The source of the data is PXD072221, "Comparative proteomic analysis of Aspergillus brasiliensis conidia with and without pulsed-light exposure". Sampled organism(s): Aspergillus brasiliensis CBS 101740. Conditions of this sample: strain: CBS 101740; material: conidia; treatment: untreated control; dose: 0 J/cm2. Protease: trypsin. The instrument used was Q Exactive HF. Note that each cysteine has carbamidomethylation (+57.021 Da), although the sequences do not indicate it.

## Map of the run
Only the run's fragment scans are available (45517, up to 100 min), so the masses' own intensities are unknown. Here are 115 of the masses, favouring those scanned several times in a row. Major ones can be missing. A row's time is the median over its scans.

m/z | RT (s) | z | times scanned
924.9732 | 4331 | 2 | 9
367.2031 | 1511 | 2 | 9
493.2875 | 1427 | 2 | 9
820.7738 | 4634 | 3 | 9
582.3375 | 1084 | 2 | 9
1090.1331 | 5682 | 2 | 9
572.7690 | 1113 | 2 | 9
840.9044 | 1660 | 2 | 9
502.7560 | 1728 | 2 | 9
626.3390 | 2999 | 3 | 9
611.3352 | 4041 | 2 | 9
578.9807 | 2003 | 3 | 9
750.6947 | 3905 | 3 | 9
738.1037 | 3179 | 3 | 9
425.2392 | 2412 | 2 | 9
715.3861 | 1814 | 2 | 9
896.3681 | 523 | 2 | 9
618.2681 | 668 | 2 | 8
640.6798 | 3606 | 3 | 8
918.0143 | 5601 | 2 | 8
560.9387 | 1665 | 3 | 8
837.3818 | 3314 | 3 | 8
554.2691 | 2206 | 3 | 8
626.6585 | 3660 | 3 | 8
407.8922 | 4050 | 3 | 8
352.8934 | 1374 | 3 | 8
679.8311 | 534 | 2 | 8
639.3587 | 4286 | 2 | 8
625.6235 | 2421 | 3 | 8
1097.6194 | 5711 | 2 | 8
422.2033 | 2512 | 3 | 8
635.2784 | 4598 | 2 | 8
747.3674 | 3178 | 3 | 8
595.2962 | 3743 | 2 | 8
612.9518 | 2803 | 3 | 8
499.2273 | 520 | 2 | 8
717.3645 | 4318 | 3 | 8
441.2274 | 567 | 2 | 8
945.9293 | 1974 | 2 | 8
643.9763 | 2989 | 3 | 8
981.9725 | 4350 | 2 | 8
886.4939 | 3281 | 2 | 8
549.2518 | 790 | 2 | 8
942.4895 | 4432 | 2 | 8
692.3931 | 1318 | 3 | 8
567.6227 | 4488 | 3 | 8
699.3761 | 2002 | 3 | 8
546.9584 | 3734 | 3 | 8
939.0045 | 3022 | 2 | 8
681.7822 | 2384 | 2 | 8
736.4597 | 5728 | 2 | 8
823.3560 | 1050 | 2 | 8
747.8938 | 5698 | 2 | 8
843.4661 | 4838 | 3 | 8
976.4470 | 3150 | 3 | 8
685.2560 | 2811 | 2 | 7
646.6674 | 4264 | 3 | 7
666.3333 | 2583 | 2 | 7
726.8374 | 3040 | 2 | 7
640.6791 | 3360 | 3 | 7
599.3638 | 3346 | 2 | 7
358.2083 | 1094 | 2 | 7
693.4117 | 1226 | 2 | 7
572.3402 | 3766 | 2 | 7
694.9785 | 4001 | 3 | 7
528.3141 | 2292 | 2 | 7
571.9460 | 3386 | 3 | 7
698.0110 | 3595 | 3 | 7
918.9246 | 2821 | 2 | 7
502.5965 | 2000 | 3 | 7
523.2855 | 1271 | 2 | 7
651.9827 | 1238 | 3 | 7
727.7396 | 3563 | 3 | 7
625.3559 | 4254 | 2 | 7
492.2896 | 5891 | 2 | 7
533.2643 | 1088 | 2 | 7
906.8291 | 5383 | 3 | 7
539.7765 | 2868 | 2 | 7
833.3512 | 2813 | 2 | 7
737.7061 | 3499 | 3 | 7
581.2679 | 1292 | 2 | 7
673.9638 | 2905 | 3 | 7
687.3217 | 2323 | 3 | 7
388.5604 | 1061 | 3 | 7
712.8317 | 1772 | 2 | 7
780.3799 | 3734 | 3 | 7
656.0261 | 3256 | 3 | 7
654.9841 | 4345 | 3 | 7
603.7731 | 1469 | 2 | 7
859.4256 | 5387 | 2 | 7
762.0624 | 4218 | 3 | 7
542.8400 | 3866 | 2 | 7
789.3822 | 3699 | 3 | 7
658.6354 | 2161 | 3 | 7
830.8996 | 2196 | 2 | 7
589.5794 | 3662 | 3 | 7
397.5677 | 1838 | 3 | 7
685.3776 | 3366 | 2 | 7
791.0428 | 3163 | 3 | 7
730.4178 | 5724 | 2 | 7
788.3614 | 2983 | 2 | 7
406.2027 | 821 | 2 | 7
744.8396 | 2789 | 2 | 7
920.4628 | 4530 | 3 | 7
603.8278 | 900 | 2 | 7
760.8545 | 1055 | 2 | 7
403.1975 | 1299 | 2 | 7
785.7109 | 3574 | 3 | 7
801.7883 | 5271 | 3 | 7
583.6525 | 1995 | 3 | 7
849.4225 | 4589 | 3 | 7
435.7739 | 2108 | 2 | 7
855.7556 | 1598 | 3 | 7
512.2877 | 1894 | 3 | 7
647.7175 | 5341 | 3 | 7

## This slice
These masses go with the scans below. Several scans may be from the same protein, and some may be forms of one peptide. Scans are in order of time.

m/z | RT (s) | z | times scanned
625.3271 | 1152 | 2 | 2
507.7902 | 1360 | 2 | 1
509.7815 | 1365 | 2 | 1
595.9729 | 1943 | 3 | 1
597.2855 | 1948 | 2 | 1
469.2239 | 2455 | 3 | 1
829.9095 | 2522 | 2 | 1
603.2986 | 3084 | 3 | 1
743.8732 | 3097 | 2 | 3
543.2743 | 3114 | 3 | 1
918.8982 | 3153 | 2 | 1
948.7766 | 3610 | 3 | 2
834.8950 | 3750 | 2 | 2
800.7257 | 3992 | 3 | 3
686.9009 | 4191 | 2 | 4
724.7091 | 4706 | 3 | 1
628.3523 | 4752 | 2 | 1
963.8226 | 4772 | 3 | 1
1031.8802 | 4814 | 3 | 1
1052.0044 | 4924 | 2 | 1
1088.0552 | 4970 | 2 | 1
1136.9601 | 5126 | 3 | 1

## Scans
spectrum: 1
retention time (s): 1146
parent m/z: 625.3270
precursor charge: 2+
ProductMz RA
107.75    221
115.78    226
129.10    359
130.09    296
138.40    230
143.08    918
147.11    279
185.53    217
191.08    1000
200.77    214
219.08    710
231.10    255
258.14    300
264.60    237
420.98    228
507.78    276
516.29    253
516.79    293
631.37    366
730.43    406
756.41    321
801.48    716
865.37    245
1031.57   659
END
Proposed sequence: SMTEAVNKIEK - 99%
Explained peaks:
* 129.10 = y1-H2O
* 130.09 = y1-NH3
* 147.11 = y1
* 191.08 = a2
* 219.08 = b2
* 231.10 = internal-TE
* 258.14 = y2-H2O
* 516.29 = y9++
* 516.79 = y9++ M+1
* 631.37 = y5
* 730.43 = y6
* 801.48 = y7
* 1031.57 = y9

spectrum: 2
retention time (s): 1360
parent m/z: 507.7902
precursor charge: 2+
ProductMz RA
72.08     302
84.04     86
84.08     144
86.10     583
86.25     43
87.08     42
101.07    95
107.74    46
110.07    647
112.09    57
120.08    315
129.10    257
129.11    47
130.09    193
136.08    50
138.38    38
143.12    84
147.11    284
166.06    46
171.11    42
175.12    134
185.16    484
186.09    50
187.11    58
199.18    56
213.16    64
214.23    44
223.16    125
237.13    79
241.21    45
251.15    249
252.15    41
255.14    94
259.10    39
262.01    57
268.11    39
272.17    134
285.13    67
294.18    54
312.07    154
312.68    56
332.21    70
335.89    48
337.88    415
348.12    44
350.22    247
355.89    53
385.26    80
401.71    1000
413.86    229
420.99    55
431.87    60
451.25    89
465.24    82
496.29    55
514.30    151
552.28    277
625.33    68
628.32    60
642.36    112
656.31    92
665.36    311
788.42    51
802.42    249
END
Proposed sequence: LVHLSNGFK - 99%
Explained peaks:
* 72.08 = Imm-V
* 84.08 = Imm-K-NH3
* 86.10 = Imm-L/I
* 110.07 = Imm-H
* 120.08 = Imm-F
* 129.10 = y1-H2O
* 130.09 = y1-NH3
* 147.11 = y1
* 185.16 = a2
* 213.16 = b2
* 223.16 = internal-HL-CO
* 237.13 = internal-VH
* 251.15 = internal-HL
* 259.10 = internal-SNG
* 294.18 = y2
* 332.21 = b3-H2O
* 350.22 = b3
* 401.71 = y7++
* 451.25 = y8++
* 465.24 = y4
* 552.28 = y5
* 665.36 = y6
* 802.42 = y7

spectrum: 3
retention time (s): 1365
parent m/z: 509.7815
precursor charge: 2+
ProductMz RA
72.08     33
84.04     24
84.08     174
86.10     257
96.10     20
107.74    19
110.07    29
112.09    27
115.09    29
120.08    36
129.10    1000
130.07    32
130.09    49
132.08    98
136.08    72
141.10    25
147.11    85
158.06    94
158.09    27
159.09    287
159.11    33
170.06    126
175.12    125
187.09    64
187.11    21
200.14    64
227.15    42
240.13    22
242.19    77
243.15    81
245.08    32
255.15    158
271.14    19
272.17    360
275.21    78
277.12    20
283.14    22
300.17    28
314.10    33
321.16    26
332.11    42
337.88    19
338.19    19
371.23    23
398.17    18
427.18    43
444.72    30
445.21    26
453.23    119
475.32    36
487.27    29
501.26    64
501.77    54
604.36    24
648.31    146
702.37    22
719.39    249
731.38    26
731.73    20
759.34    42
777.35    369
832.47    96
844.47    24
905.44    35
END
Proposed sequence: WIDESLKK - 99%
Explained peaks:
* 84.04 = Imm-E-H2O
* 84.08 = Imm-K-NH3
* 86.10 = Imm-L/I
* 129.10 = y1-H2O
* 130.09 = y1-NH3
* 147.11 = y1
* 159.09 = Imm-W
* 272.17 = a2
* 275.21 = y2
* 300.17 = b2
* 314.10 = internal-DES-H2O
* 332.11 = internal-DES
* 475.32 = y4
* 604.36 = y5
* 719.39 = y6
* 832.47 = y7

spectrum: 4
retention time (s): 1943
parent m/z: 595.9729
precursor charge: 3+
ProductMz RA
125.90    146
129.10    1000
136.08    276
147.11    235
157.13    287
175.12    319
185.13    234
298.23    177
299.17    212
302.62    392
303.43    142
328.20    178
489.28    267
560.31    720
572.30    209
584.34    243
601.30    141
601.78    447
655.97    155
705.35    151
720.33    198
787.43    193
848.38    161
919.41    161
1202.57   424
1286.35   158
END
Proposed sequence: KAIAEAPGLDDKDWEK - 60%
Explained peaks:
* 129.10 = y1-H2O
* 147.11 = y1
* 584.34 = b6
* 601.78 = y10++
* 705.35 = y5
* 1202.57 = y10

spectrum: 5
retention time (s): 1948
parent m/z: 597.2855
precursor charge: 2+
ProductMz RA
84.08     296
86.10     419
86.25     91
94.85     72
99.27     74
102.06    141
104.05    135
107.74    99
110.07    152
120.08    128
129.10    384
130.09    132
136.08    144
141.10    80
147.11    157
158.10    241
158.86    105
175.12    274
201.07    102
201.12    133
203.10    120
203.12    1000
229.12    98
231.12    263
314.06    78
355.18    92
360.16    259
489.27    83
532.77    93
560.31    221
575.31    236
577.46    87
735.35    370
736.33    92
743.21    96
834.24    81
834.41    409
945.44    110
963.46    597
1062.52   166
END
Proposed sequence: MVEVCGTIER - 99%
Explained peaks:
* 86.10 = Imm-L/I
* 102.06 = Imm-E
* 104.05 = Imm-M
* 175.12 = y1
* 201.12 = internal-VE-CO
* 203.12 = a2
* 229.12 = internal-VE
* 231.12 = b2
* 360.16 = b3
* 575.31 = y5
* 735.35 = y6
* 834.41 = y7
* 945.44 = y8-H2O
* 963.46 = y8
* 1062.52 = y9

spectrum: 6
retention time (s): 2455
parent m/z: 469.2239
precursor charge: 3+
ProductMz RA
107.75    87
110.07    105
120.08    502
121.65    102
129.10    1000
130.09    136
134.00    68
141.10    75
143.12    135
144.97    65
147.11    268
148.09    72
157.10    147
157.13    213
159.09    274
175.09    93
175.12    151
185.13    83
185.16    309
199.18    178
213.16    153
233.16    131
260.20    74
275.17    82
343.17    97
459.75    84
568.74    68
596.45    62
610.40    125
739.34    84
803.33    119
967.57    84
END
Proposed sequence: GVLFWHEM(+15.99)DQK - 90%
Explained peaks:
* 110.07 = Imm-H
* 120.08 = Imm-F
* 129.10 = a2
* 130.09 = y1-NH3
* 147.11 = y1
* 157.10 = b2
* 159.09 = Imm-W
* 185.16 = internal-VL-CO
* 213.16 = internal-VL
* 275.17 = y2
* 568.74 = y8++
* 739.34 = y6-CH4SO
* 803.33 = y6

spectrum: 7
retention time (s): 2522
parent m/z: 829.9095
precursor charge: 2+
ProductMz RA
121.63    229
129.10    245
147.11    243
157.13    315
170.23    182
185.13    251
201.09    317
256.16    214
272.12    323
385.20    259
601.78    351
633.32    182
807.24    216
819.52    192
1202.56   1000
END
Proposed sequence: AIAEAPGLDDKDWEK picked at isotope +1 - 90%
Explained peaks:
* 129.10 = y1-H2O
* 147.11 = y1
* 157.13 = a2
* 185.13 = b2
* 201.09 = internal-AE
* 256.16 = b3
* 272.12 = internal-AEA
* 385.20 = b4
* 601.78 = y10++
* 1202.56 = y10

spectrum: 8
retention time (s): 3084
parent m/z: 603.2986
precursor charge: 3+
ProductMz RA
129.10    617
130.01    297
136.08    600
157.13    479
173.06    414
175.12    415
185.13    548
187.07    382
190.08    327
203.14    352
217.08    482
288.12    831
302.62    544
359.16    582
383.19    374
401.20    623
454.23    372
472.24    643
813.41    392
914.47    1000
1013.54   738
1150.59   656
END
Proposed sequence: DGQPIM(+15.99)HVTSQFLYR - 90%
Explained peaks:
* 136.08 = Imm-Y
* 173.06 = b2
* 175.12 = y1
* 813.41 = y6
* 914.47 = y7
* 1013.54 = y8
* 1150.59 = y9

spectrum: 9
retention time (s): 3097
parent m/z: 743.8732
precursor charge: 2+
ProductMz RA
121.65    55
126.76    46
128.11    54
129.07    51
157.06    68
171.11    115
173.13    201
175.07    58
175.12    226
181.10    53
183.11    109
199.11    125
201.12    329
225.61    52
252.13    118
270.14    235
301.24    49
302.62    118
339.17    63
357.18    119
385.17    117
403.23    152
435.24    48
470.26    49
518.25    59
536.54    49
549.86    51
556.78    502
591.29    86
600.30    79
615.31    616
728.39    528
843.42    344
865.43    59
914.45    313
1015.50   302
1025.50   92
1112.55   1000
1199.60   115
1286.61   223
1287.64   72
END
Proposed sequence: LSSSPTADLPDLDR - 99%
Explained peaks:
* 157.06 = internal-SS-H2O
* 171.11 = internal-PT-CO
* 173.13 = a2
* 175.07 = internal-SS
* 175.12 = y1
* 181.10 = internal-PT-H2O
* 183.11 = b2-H2O
* 199.11 = internal-PT
* 201.12 = b2
* 270.14 = b3-H2O
* 357.18 = b4-H2O
* 385.17 = internal-PTAD
* 403.23 = y3
* 518.25 = y4
* 556.78 = y10++
* 591.29 = y11-H2O++
* 600.30 = y11++
* 615.31 = y5
* 728.39 = y6
* 843.42 = y7
* 914.45 = y8
* 1015.50 = y9
* 1112.55 = y10
* 1199.60 = y11
* 1286.61 = y12

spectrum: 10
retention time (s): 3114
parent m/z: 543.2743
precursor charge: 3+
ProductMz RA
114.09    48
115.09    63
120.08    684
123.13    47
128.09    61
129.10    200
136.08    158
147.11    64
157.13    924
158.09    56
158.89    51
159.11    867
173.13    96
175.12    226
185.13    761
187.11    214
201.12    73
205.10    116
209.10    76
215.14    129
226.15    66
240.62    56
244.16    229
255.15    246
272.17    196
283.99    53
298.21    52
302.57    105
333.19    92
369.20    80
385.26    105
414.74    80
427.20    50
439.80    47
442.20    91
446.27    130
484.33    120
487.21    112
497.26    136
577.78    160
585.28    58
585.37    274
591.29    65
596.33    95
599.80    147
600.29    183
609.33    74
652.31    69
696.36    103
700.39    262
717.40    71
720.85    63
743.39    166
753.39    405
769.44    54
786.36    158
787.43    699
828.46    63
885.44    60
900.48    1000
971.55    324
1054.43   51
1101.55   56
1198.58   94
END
Proposed sequence: HAMFLADVFVQGHR - 90%
Explained peaks:
* 120.08 = Imm-F
* 158.09 = y1-NH3
* 175.12 = y1
* 209.10 = b2
* 240.62 = y4-NH3++
* 369.20 = y3
* 487.21 = b4
* 497.26 = y4
* 596.33 = y5
* 600.29 = b5
* 743.39 = y6
* 786.36 = b7
* 885.44 = b8
Likely interfering peptide: AIFGSYLASR/2 at m/z 542.79, with b2 185.13, y3 333.19, y4 446.27, y5 609.33, y7 753.39

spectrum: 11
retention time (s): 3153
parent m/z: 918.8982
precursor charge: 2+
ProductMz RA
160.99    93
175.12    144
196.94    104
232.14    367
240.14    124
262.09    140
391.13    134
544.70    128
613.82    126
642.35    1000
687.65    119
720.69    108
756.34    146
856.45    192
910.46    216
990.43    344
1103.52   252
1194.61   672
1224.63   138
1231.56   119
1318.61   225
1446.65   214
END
Proposed sequence: M(+15.99)NEQSQISFTMYEGR - 99%
Explained peaks:
* 175.12 = y1
* 232.14 = y2
* 262.09 = b2
* 391.13 = b3
* 756.34 = y6
* 990.43 = y8
* 1103.52 = y9
* 1318.61 = y11
* 1446.65 = y12

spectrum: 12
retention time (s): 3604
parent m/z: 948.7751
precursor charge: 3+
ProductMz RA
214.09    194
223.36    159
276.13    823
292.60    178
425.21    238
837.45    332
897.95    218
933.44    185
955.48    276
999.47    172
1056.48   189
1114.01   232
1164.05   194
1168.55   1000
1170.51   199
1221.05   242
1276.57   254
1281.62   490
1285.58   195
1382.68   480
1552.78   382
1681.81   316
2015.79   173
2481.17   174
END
Proposed sequence: FQQDVDDSDIEGLTISEDANKVSYR - 99%
Explained peaks:
* 276.13 = b2
* 425.21 = y3
* 837.45 = y7
* 897.95 = y16++
* 955.48 = y17++
* 1056.48 = y19++
* 1114.01 = y20++
* 1168.55 = y10
* 1221.05 = y22++
* 1276.57 = y23-NH3++
* 1281.62 = y11
* 1382.68 = y12
* 1552.78 = y14
* 1681.81 = y15

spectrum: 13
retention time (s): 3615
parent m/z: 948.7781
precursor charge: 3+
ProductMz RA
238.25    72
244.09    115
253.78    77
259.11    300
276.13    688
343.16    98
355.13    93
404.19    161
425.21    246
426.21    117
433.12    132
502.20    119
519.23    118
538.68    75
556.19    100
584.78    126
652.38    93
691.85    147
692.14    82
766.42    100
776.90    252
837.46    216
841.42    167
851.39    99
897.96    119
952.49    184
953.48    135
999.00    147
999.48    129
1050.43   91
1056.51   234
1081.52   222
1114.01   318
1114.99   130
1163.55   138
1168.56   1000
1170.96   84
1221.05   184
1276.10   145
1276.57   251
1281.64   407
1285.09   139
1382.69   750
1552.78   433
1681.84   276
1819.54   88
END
The same precursor as scan 12 and at about the same time. The peaks in common include that scan's y10, y11, y12, y14, y15, y16++, y20++ and y22++.
Proposed sequence: FQQDVDDSDIEGLTISEDANKVSYR - 99%
Explained peaks:
* 244.09 = internal-QD
* 259.11 = b2-NH3
* 276.13 = b2
* 343.16 = internal-QDV
* 404.19 = b3
* 425.21 = y3
* 433.12 = internal-DDSD
* 519.23 = b4
* 584.78 = y10++
* 652.38 = y5
* 691.85 = y12++
* 766.42 = y6
* 776.90 = y14++
* 837.46 = y7
* 841.42 = y15++
* 897.96 = y16++
* 952.49 = y8
* 999.00 = y18++
* 1056.51 = y19++
* 1081.52 = y9
* 1114.01 = y20++
* 1163.55 = y21++
* 1168.56 = y10
* 1221.05 = y22++
* 1276.10 = y23-H2O++
* 1276.57 = y23-NH3++
* 1281.64 = y11
* 1285.09 = y23++
* 1382.69 = y12
* 1552.78 = y14
* 1681.84 = y15

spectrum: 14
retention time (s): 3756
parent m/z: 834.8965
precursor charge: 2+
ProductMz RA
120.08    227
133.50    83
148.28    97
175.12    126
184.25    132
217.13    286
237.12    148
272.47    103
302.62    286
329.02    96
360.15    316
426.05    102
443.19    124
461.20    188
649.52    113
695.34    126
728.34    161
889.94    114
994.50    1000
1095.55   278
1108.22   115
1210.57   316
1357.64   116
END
Proposed sequence: DVPFDTPTTATFSGGR - 90%
Explained peaks:
* 120.08 = Imm-F
* 175.12 = y1
* 360.15 = internal-PFD
* 461.20 = internal-PFDT
* 695.34 = y7
* 994.50 = y10
* 1095.55 = y11
* 1210.57 = y12
* 1357.64 = y13

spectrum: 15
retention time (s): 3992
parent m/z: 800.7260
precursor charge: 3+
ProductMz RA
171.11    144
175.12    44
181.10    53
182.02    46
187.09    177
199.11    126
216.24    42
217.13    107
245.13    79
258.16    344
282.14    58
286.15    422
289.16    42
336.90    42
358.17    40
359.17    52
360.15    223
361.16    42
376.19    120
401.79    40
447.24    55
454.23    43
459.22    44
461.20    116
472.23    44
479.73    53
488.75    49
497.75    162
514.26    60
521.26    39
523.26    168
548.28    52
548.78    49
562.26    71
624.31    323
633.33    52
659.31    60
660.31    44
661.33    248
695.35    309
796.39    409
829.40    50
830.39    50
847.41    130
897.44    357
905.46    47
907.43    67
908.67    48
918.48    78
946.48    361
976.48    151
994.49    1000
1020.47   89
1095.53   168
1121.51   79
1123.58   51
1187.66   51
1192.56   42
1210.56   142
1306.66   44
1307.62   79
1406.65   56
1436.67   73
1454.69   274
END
Compared with scan 14, this peptide measures about 731.38 Da heavier. Shared peaks include scan 14's y1, y7, y10, y11 and y12.
Proposed sequence: VWFGNKDVPFDTPTTATFSGGR - 99%
Explained peaks:
* 171.11 = internal-TP-CO
* 175.12 = y1
* 181.10 = internal-TP-H2O
* 199.11 = internal-TP
* 217.13 = internal-PF-CO
* 245.13 = internal-PF
* 258.16 = a2
* 286.15 = b2
* 289.16 = y3
* 358.17 = internal-NKD
* 359.17 = y4-NH3
* 360.15 = internal-PFD
* 376.19 = y4
* 447.24 = internal-FGNK
* 459.22 = internal-DVPF
* 461.20 = internal-PFDT
* 472.23 = b4-H2O
* 497.75 = y10++
* 523.26 = y5
* 548.28 = y11++
* 624.31 = y6
* 695.35 = y7
* 796.39 = y8
* 829.40 = b7-H2O
* 830.39 = b7-NH3
* 847.41 = b7
* 897.44 = y9
* 918.48 = a8
* 946.48 = b8
* 976.48 = y10-H2O
* 994.49 = y10
* 1095.53 = y11
* 1192.56 = y12-H2O
* 1210.56 = y12
* 1406.65 = b12
* 1436.67 = y14-H2O
* 1454.69 = y14

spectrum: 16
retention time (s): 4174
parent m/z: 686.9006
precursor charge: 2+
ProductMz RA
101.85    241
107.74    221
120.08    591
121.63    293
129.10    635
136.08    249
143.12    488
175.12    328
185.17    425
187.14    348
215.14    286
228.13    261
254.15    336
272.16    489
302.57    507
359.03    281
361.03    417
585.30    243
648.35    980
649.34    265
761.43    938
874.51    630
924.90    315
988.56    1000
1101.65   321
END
Proposed sequence: GITINLIYVNPR - 99%
Explained peaks:
* 136.08 = Imm-Y
* 143.12 = a2
* 175.12 = y1
* 187.14 = internal-IT-CO
* 215.14 = internal-IT
* 228.13 = internal-IN
* 254.15 = b3-H2O
* 272.16 = b3
* 648.35 = y5
* 761.43 = y6
* 874.51 = y7
* 988.56 = y8

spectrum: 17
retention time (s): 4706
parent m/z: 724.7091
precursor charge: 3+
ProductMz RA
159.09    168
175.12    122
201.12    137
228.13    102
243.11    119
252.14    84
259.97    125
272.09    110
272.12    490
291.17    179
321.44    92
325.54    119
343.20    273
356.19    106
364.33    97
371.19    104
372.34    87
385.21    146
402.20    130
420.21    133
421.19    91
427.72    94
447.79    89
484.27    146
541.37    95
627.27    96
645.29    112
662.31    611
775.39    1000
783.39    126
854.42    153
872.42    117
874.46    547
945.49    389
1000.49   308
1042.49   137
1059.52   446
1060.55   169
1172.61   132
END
Proposed sequence: VGDVLDTTAQINAVINQESGK - 99%
Explained peaks:
* 228.13 = internal-IN
* 243.11 = internal-NQ
* 272.12 = b3
* 291.17 = y3
* 343.20 = a4
* 356.19 = internal-QIN
* 371.19 = b4
* 385.21 = internal-GDVL
* 402.20 = y4-H2O
* 420.21 = y4
* 484.27 = b5
* 645.29 = y6-NH3
* 662.31 = y6
* 775.39 = y7
* 783.39 = b8-H2O
* 854.42 = b9-H2O
* 872.42 = b9
* 874.46 = y8
* 945.49 = y9
* 1000.49 = b10
* 1059.52 = y10
* 1172.61 = y11

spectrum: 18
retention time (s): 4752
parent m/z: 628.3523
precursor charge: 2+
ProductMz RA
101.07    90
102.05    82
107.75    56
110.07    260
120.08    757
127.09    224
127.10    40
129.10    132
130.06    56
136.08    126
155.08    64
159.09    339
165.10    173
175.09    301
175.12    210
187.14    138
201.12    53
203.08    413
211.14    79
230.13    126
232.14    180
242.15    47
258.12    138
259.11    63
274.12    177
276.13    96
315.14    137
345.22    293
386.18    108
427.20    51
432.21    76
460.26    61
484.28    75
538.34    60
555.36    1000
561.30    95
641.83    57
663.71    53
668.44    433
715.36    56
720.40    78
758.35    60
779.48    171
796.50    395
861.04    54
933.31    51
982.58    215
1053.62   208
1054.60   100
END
Proposed sequence: AMAWQIPLIGR - 99%
Explained peaks:
* 101.07 = Imm-Q
* 159.09 = Imm-W
* 175.09 = a2
* 175.12 = y1
* 203.08 = b2
* 211.14 = internal-IP
* 230.13 = internal-AW-CO
* 232.14 = y2
* 242.15 = internal-QI
* 258.12 = internal-AW
* 274.12 = b3
* 315.14 = internal-WQ
* 345.22 = y3
* 386.18 = internal-AWQ
* 538.34 = y5-NH3
* 555.36 = y5
* 668.44 = y6
* 779.48 = y7-NH3
* 796.50 = y7
* 982.58 = y8
* 1053.62 = y9

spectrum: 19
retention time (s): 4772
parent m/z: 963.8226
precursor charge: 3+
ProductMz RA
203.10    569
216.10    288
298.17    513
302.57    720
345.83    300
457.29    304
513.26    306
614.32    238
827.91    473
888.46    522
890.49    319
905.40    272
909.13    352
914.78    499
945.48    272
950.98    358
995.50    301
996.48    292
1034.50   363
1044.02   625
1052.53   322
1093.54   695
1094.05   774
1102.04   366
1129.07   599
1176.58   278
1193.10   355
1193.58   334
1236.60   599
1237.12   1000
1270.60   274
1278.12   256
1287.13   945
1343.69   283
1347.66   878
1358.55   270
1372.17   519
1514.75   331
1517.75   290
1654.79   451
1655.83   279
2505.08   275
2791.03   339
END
Proposed sequence: TTITSQAVADFVHAVGNTGEAFVDRPGK picked at isotope +1 - 90%
Explained peaks:
* 203.10 = b2
* 216.10 = internal-SQ
* 298.17 = b3-H2O
* 457.29 = y4
* 614.32 = b6-H2O
* 827.91 = y16++
* 950.98 = y18++
* 1044.02 = y20++
* 1093.54 = y21++
* 1129.07 = y22++
* 1176.58 = y11
* 1193.10 = y23++
* 1236.60 = y24++
* 1237.12 = y24++ M+1
* 1278.12 = y25-H2O++
* 1287.13 = y25++
* 1343.69 = y26++
* 1347.66 = y13
* 1517.75 = y15

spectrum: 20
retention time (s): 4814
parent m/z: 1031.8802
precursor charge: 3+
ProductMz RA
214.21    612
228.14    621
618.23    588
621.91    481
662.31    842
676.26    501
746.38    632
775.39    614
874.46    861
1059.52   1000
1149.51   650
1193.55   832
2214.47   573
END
Against scan 17, the neutral mass is about 921.51 Da heavier. Recurring here: that scan's y6, y7, y8 and y10.
Proposed sequence: MVPGAQPLKVGDVLDTTAQINAVINQESGK - 60%
Explained peaks:
* 662.31 = y6
* 775.39 = y7
* 874.46 = y8
* 1059.52 = y10

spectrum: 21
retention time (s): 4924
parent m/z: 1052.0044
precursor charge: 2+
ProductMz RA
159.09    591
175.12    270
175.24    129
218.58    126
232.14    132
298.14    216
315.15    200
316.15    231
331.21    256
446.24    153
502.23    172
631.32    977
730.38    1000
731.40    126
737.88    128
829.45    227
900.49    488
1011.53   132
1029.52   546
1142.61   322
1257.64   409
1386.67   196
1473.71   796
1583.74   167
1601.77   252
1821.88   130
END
Proposed sequence: DSLWQSEDLEAVVGQDVGR - 99%
Explained peaks:
* 159.09 = Imm-W
* 175.12 = y1
* 232.14 = y2
* 298.14 = b3-H2O
* 315.15 = internal-WQ
* 316.15 = b3
* 331.21 = y3
* 446.24 = y4
* 502.23 = b4
* 631.32 = y6
* 730.38 = y7
* 829.45 = y8
* 900.49 = y9
* 1011.53 = y10-H2O
* 1029.52 = y10
* 1142.61 = y11
* 1257.64 = y12
* 1386.67 = y13
* 1473.71 = y14
* 1601.77 = y15

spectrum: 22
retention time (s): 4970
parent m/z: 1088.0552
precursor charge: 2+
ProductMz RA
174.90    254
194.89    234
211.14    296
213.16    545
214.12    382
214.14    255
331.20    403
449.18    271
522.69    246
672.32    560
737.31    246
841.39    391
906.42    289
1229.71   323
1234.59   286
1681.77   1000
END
Proposed sequence: IVAPIPGMYVEVSFPEDPSK - 90%
Explained peaks:
* 211.14 = internal-PI
* 213.16 = b2
* 331.20 = y3
* 449.18 = internal-PGMY
* 672.32 = y6
* 841.39 = y15++
* 906.42 = y8
* 1681.77 = y15

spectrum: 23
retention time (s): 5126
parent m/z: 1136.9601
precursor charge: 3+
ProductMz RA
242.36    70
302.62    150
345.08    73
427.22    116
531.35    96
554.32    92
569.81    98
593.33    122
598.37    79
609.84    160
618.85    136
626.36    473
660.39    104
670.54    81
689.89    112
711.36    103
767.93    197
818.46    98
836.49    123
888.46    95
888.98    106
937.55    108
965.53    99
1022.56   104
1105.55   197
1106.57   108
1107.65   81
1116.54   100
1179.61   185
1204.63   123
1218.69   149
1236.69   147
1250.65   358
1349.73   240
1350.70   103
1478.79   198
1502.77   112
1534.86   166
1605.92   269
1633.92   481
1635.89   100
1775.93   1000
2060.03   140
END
Proposed sequence: LRAEGVPIEGLTIGAGVPSIEVANEYIETLGIK - 90%
Explained peaks:
* 427.22 = internal-PSIE
* 531.35 = y5
* 598.37 = a6
* 609.84 = b12-H2O++
* 618.85 = b12++
* 626.36 = b6
* 660.39 = y6
* 767.93 = b16++
* 836.49 = b8
* 888.46 = y16++
* 937.55 = a9
* 965.53 = b9
* 1022.56 = b10
* 1179.61 = y10
* 1218.69 = b12-H2O
* 1236.69 = b12
* 1250.65 = y11
* 1349.73 = y12
* 1478.79 = y13
* 1534.86 = b16
* 1605.92 = a17
* 1633.92 = b17
* 1775.93 = y16

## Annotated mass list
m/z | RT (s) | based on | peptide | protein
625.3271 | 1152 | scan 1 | SMTEAVNKIEK | Fatty acid synthase subunit beta (A0A1L9UV02)
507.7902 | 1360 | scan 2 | LVHLSNGFK | Fatty acid synthase subunit beta (A0A1L9UV02)
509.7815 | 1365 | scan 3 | WIDESLKK | Fatty acid synthase subunit beta (A0A1L9UV02)
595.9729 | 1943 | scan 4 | KAIAEAPGLDDKDWEK (uncertain) | Fatty acid synthase subunit beta (A0A1L9UV02), if the peptide is right
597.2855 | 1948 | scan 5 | MVEVCGTIER | Fatty acid synthase subunit beta (A0A1L9UV02)
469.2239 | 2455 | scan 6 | GVLFWHEM(+15.99)DQK | Fatty acid synthase subunit beta (A0A1L9UV02)
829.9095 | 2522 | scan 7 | AIAEAPGLDDKDWEK picked at isotope +1 | Fatty acid synthase subunit beta (A0A1L9UV02)
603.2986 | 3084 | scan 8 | DGQPIM(+15.99)HVTSQFLYR | Fatty acid synthase subunit beta (A0A1L9UV02)
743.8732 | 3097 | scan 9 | LSSSPTADLPDLDR | Fatty acid synthase subunit beta (A0A1L9UV02)
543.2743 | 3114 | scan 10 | HAMFLADVFVQGHR | Fatty acid synthase subunit beta (A0A1L9UV02)
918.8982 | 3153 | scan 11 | M(+15.99)NEQSQISFTMYEGR | Fatty acid synthase subunit beta (A0A1L9UV02)
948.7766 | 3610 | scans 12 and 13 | FQQDVDDSDIEGLTISEDANKVSYR | Fatty acid synthase subunit beta (A0A1L9UV02)
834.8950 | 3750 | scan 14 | DVPFDTPTTATFSGGR | Fatty acid synthase subunit beta (A0A1L9UV02)
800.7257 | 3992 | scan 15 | VWFGNKDVPFDTPTTATFSGGR | Fatty acid synthase subunit beta (A0A1L9UV02)
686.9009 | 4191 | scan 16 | GITINLIYVNPR | Fatty acid synthase subunit beta (A0A1L9UV02)
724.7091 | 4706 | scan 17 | VGDVLDTTAQINAVINQESGK | Fatty acid synthase subunit beta (A0A1L9UV02)
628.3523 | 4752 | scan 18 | AMAWQIPLIGR | Fatty acid synthase subunit beta (A0A1L9UV02)
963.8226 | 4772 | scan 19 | TTITSQAVADFVHAVGNTGEAFVDRPGK picked at isotope +1 | Fatty acid synthase subunit beta (A0A1L9UV02)
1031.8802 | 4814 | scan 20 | MVPGAQPLKVGDVLDTTAQINAVINQESGK (uncertain) | Fatty acid synthase subunit beta (A0A1L9UV02), if the peptide is right
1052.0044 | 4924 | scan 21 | DSLWQSEDLEAVVGQDVGR | Fatty acid synthase subunit beta (A0A1L9UV02)
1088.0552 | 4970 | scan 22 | IVAPIPGMYVEVSFPEDPSK | Fatty acid synthase subunit beta (A0A1L9UV02)
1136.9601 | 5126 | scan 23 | LRAEGVPIEGLTIGAGVPSIEVANEYIETLGIK | Fatty acid synthase subunit beta (A0A1L9UV02)

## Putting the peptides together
- Scans 1, 2, 3, 5, 6, 7, 8, 9, 10, 11, 12, 13, 14, 15, 16, 17, 18, 19, 21, 22 and 23: 20 peptides of Fatty acid synthase subunit beta (ASPBRDRAFT_194025, A0A1L9UV02). These scans cover residues 640-650, 657-712, 831-845, 872-882, 950-957, 1045-1063, 1120-1158, 1172-1185, 1194-1213, 1235-1249, 1291-1340, 1373-1381 and 1391-1436 of its 2088 residues. Scans 4 and 20 may belong here too.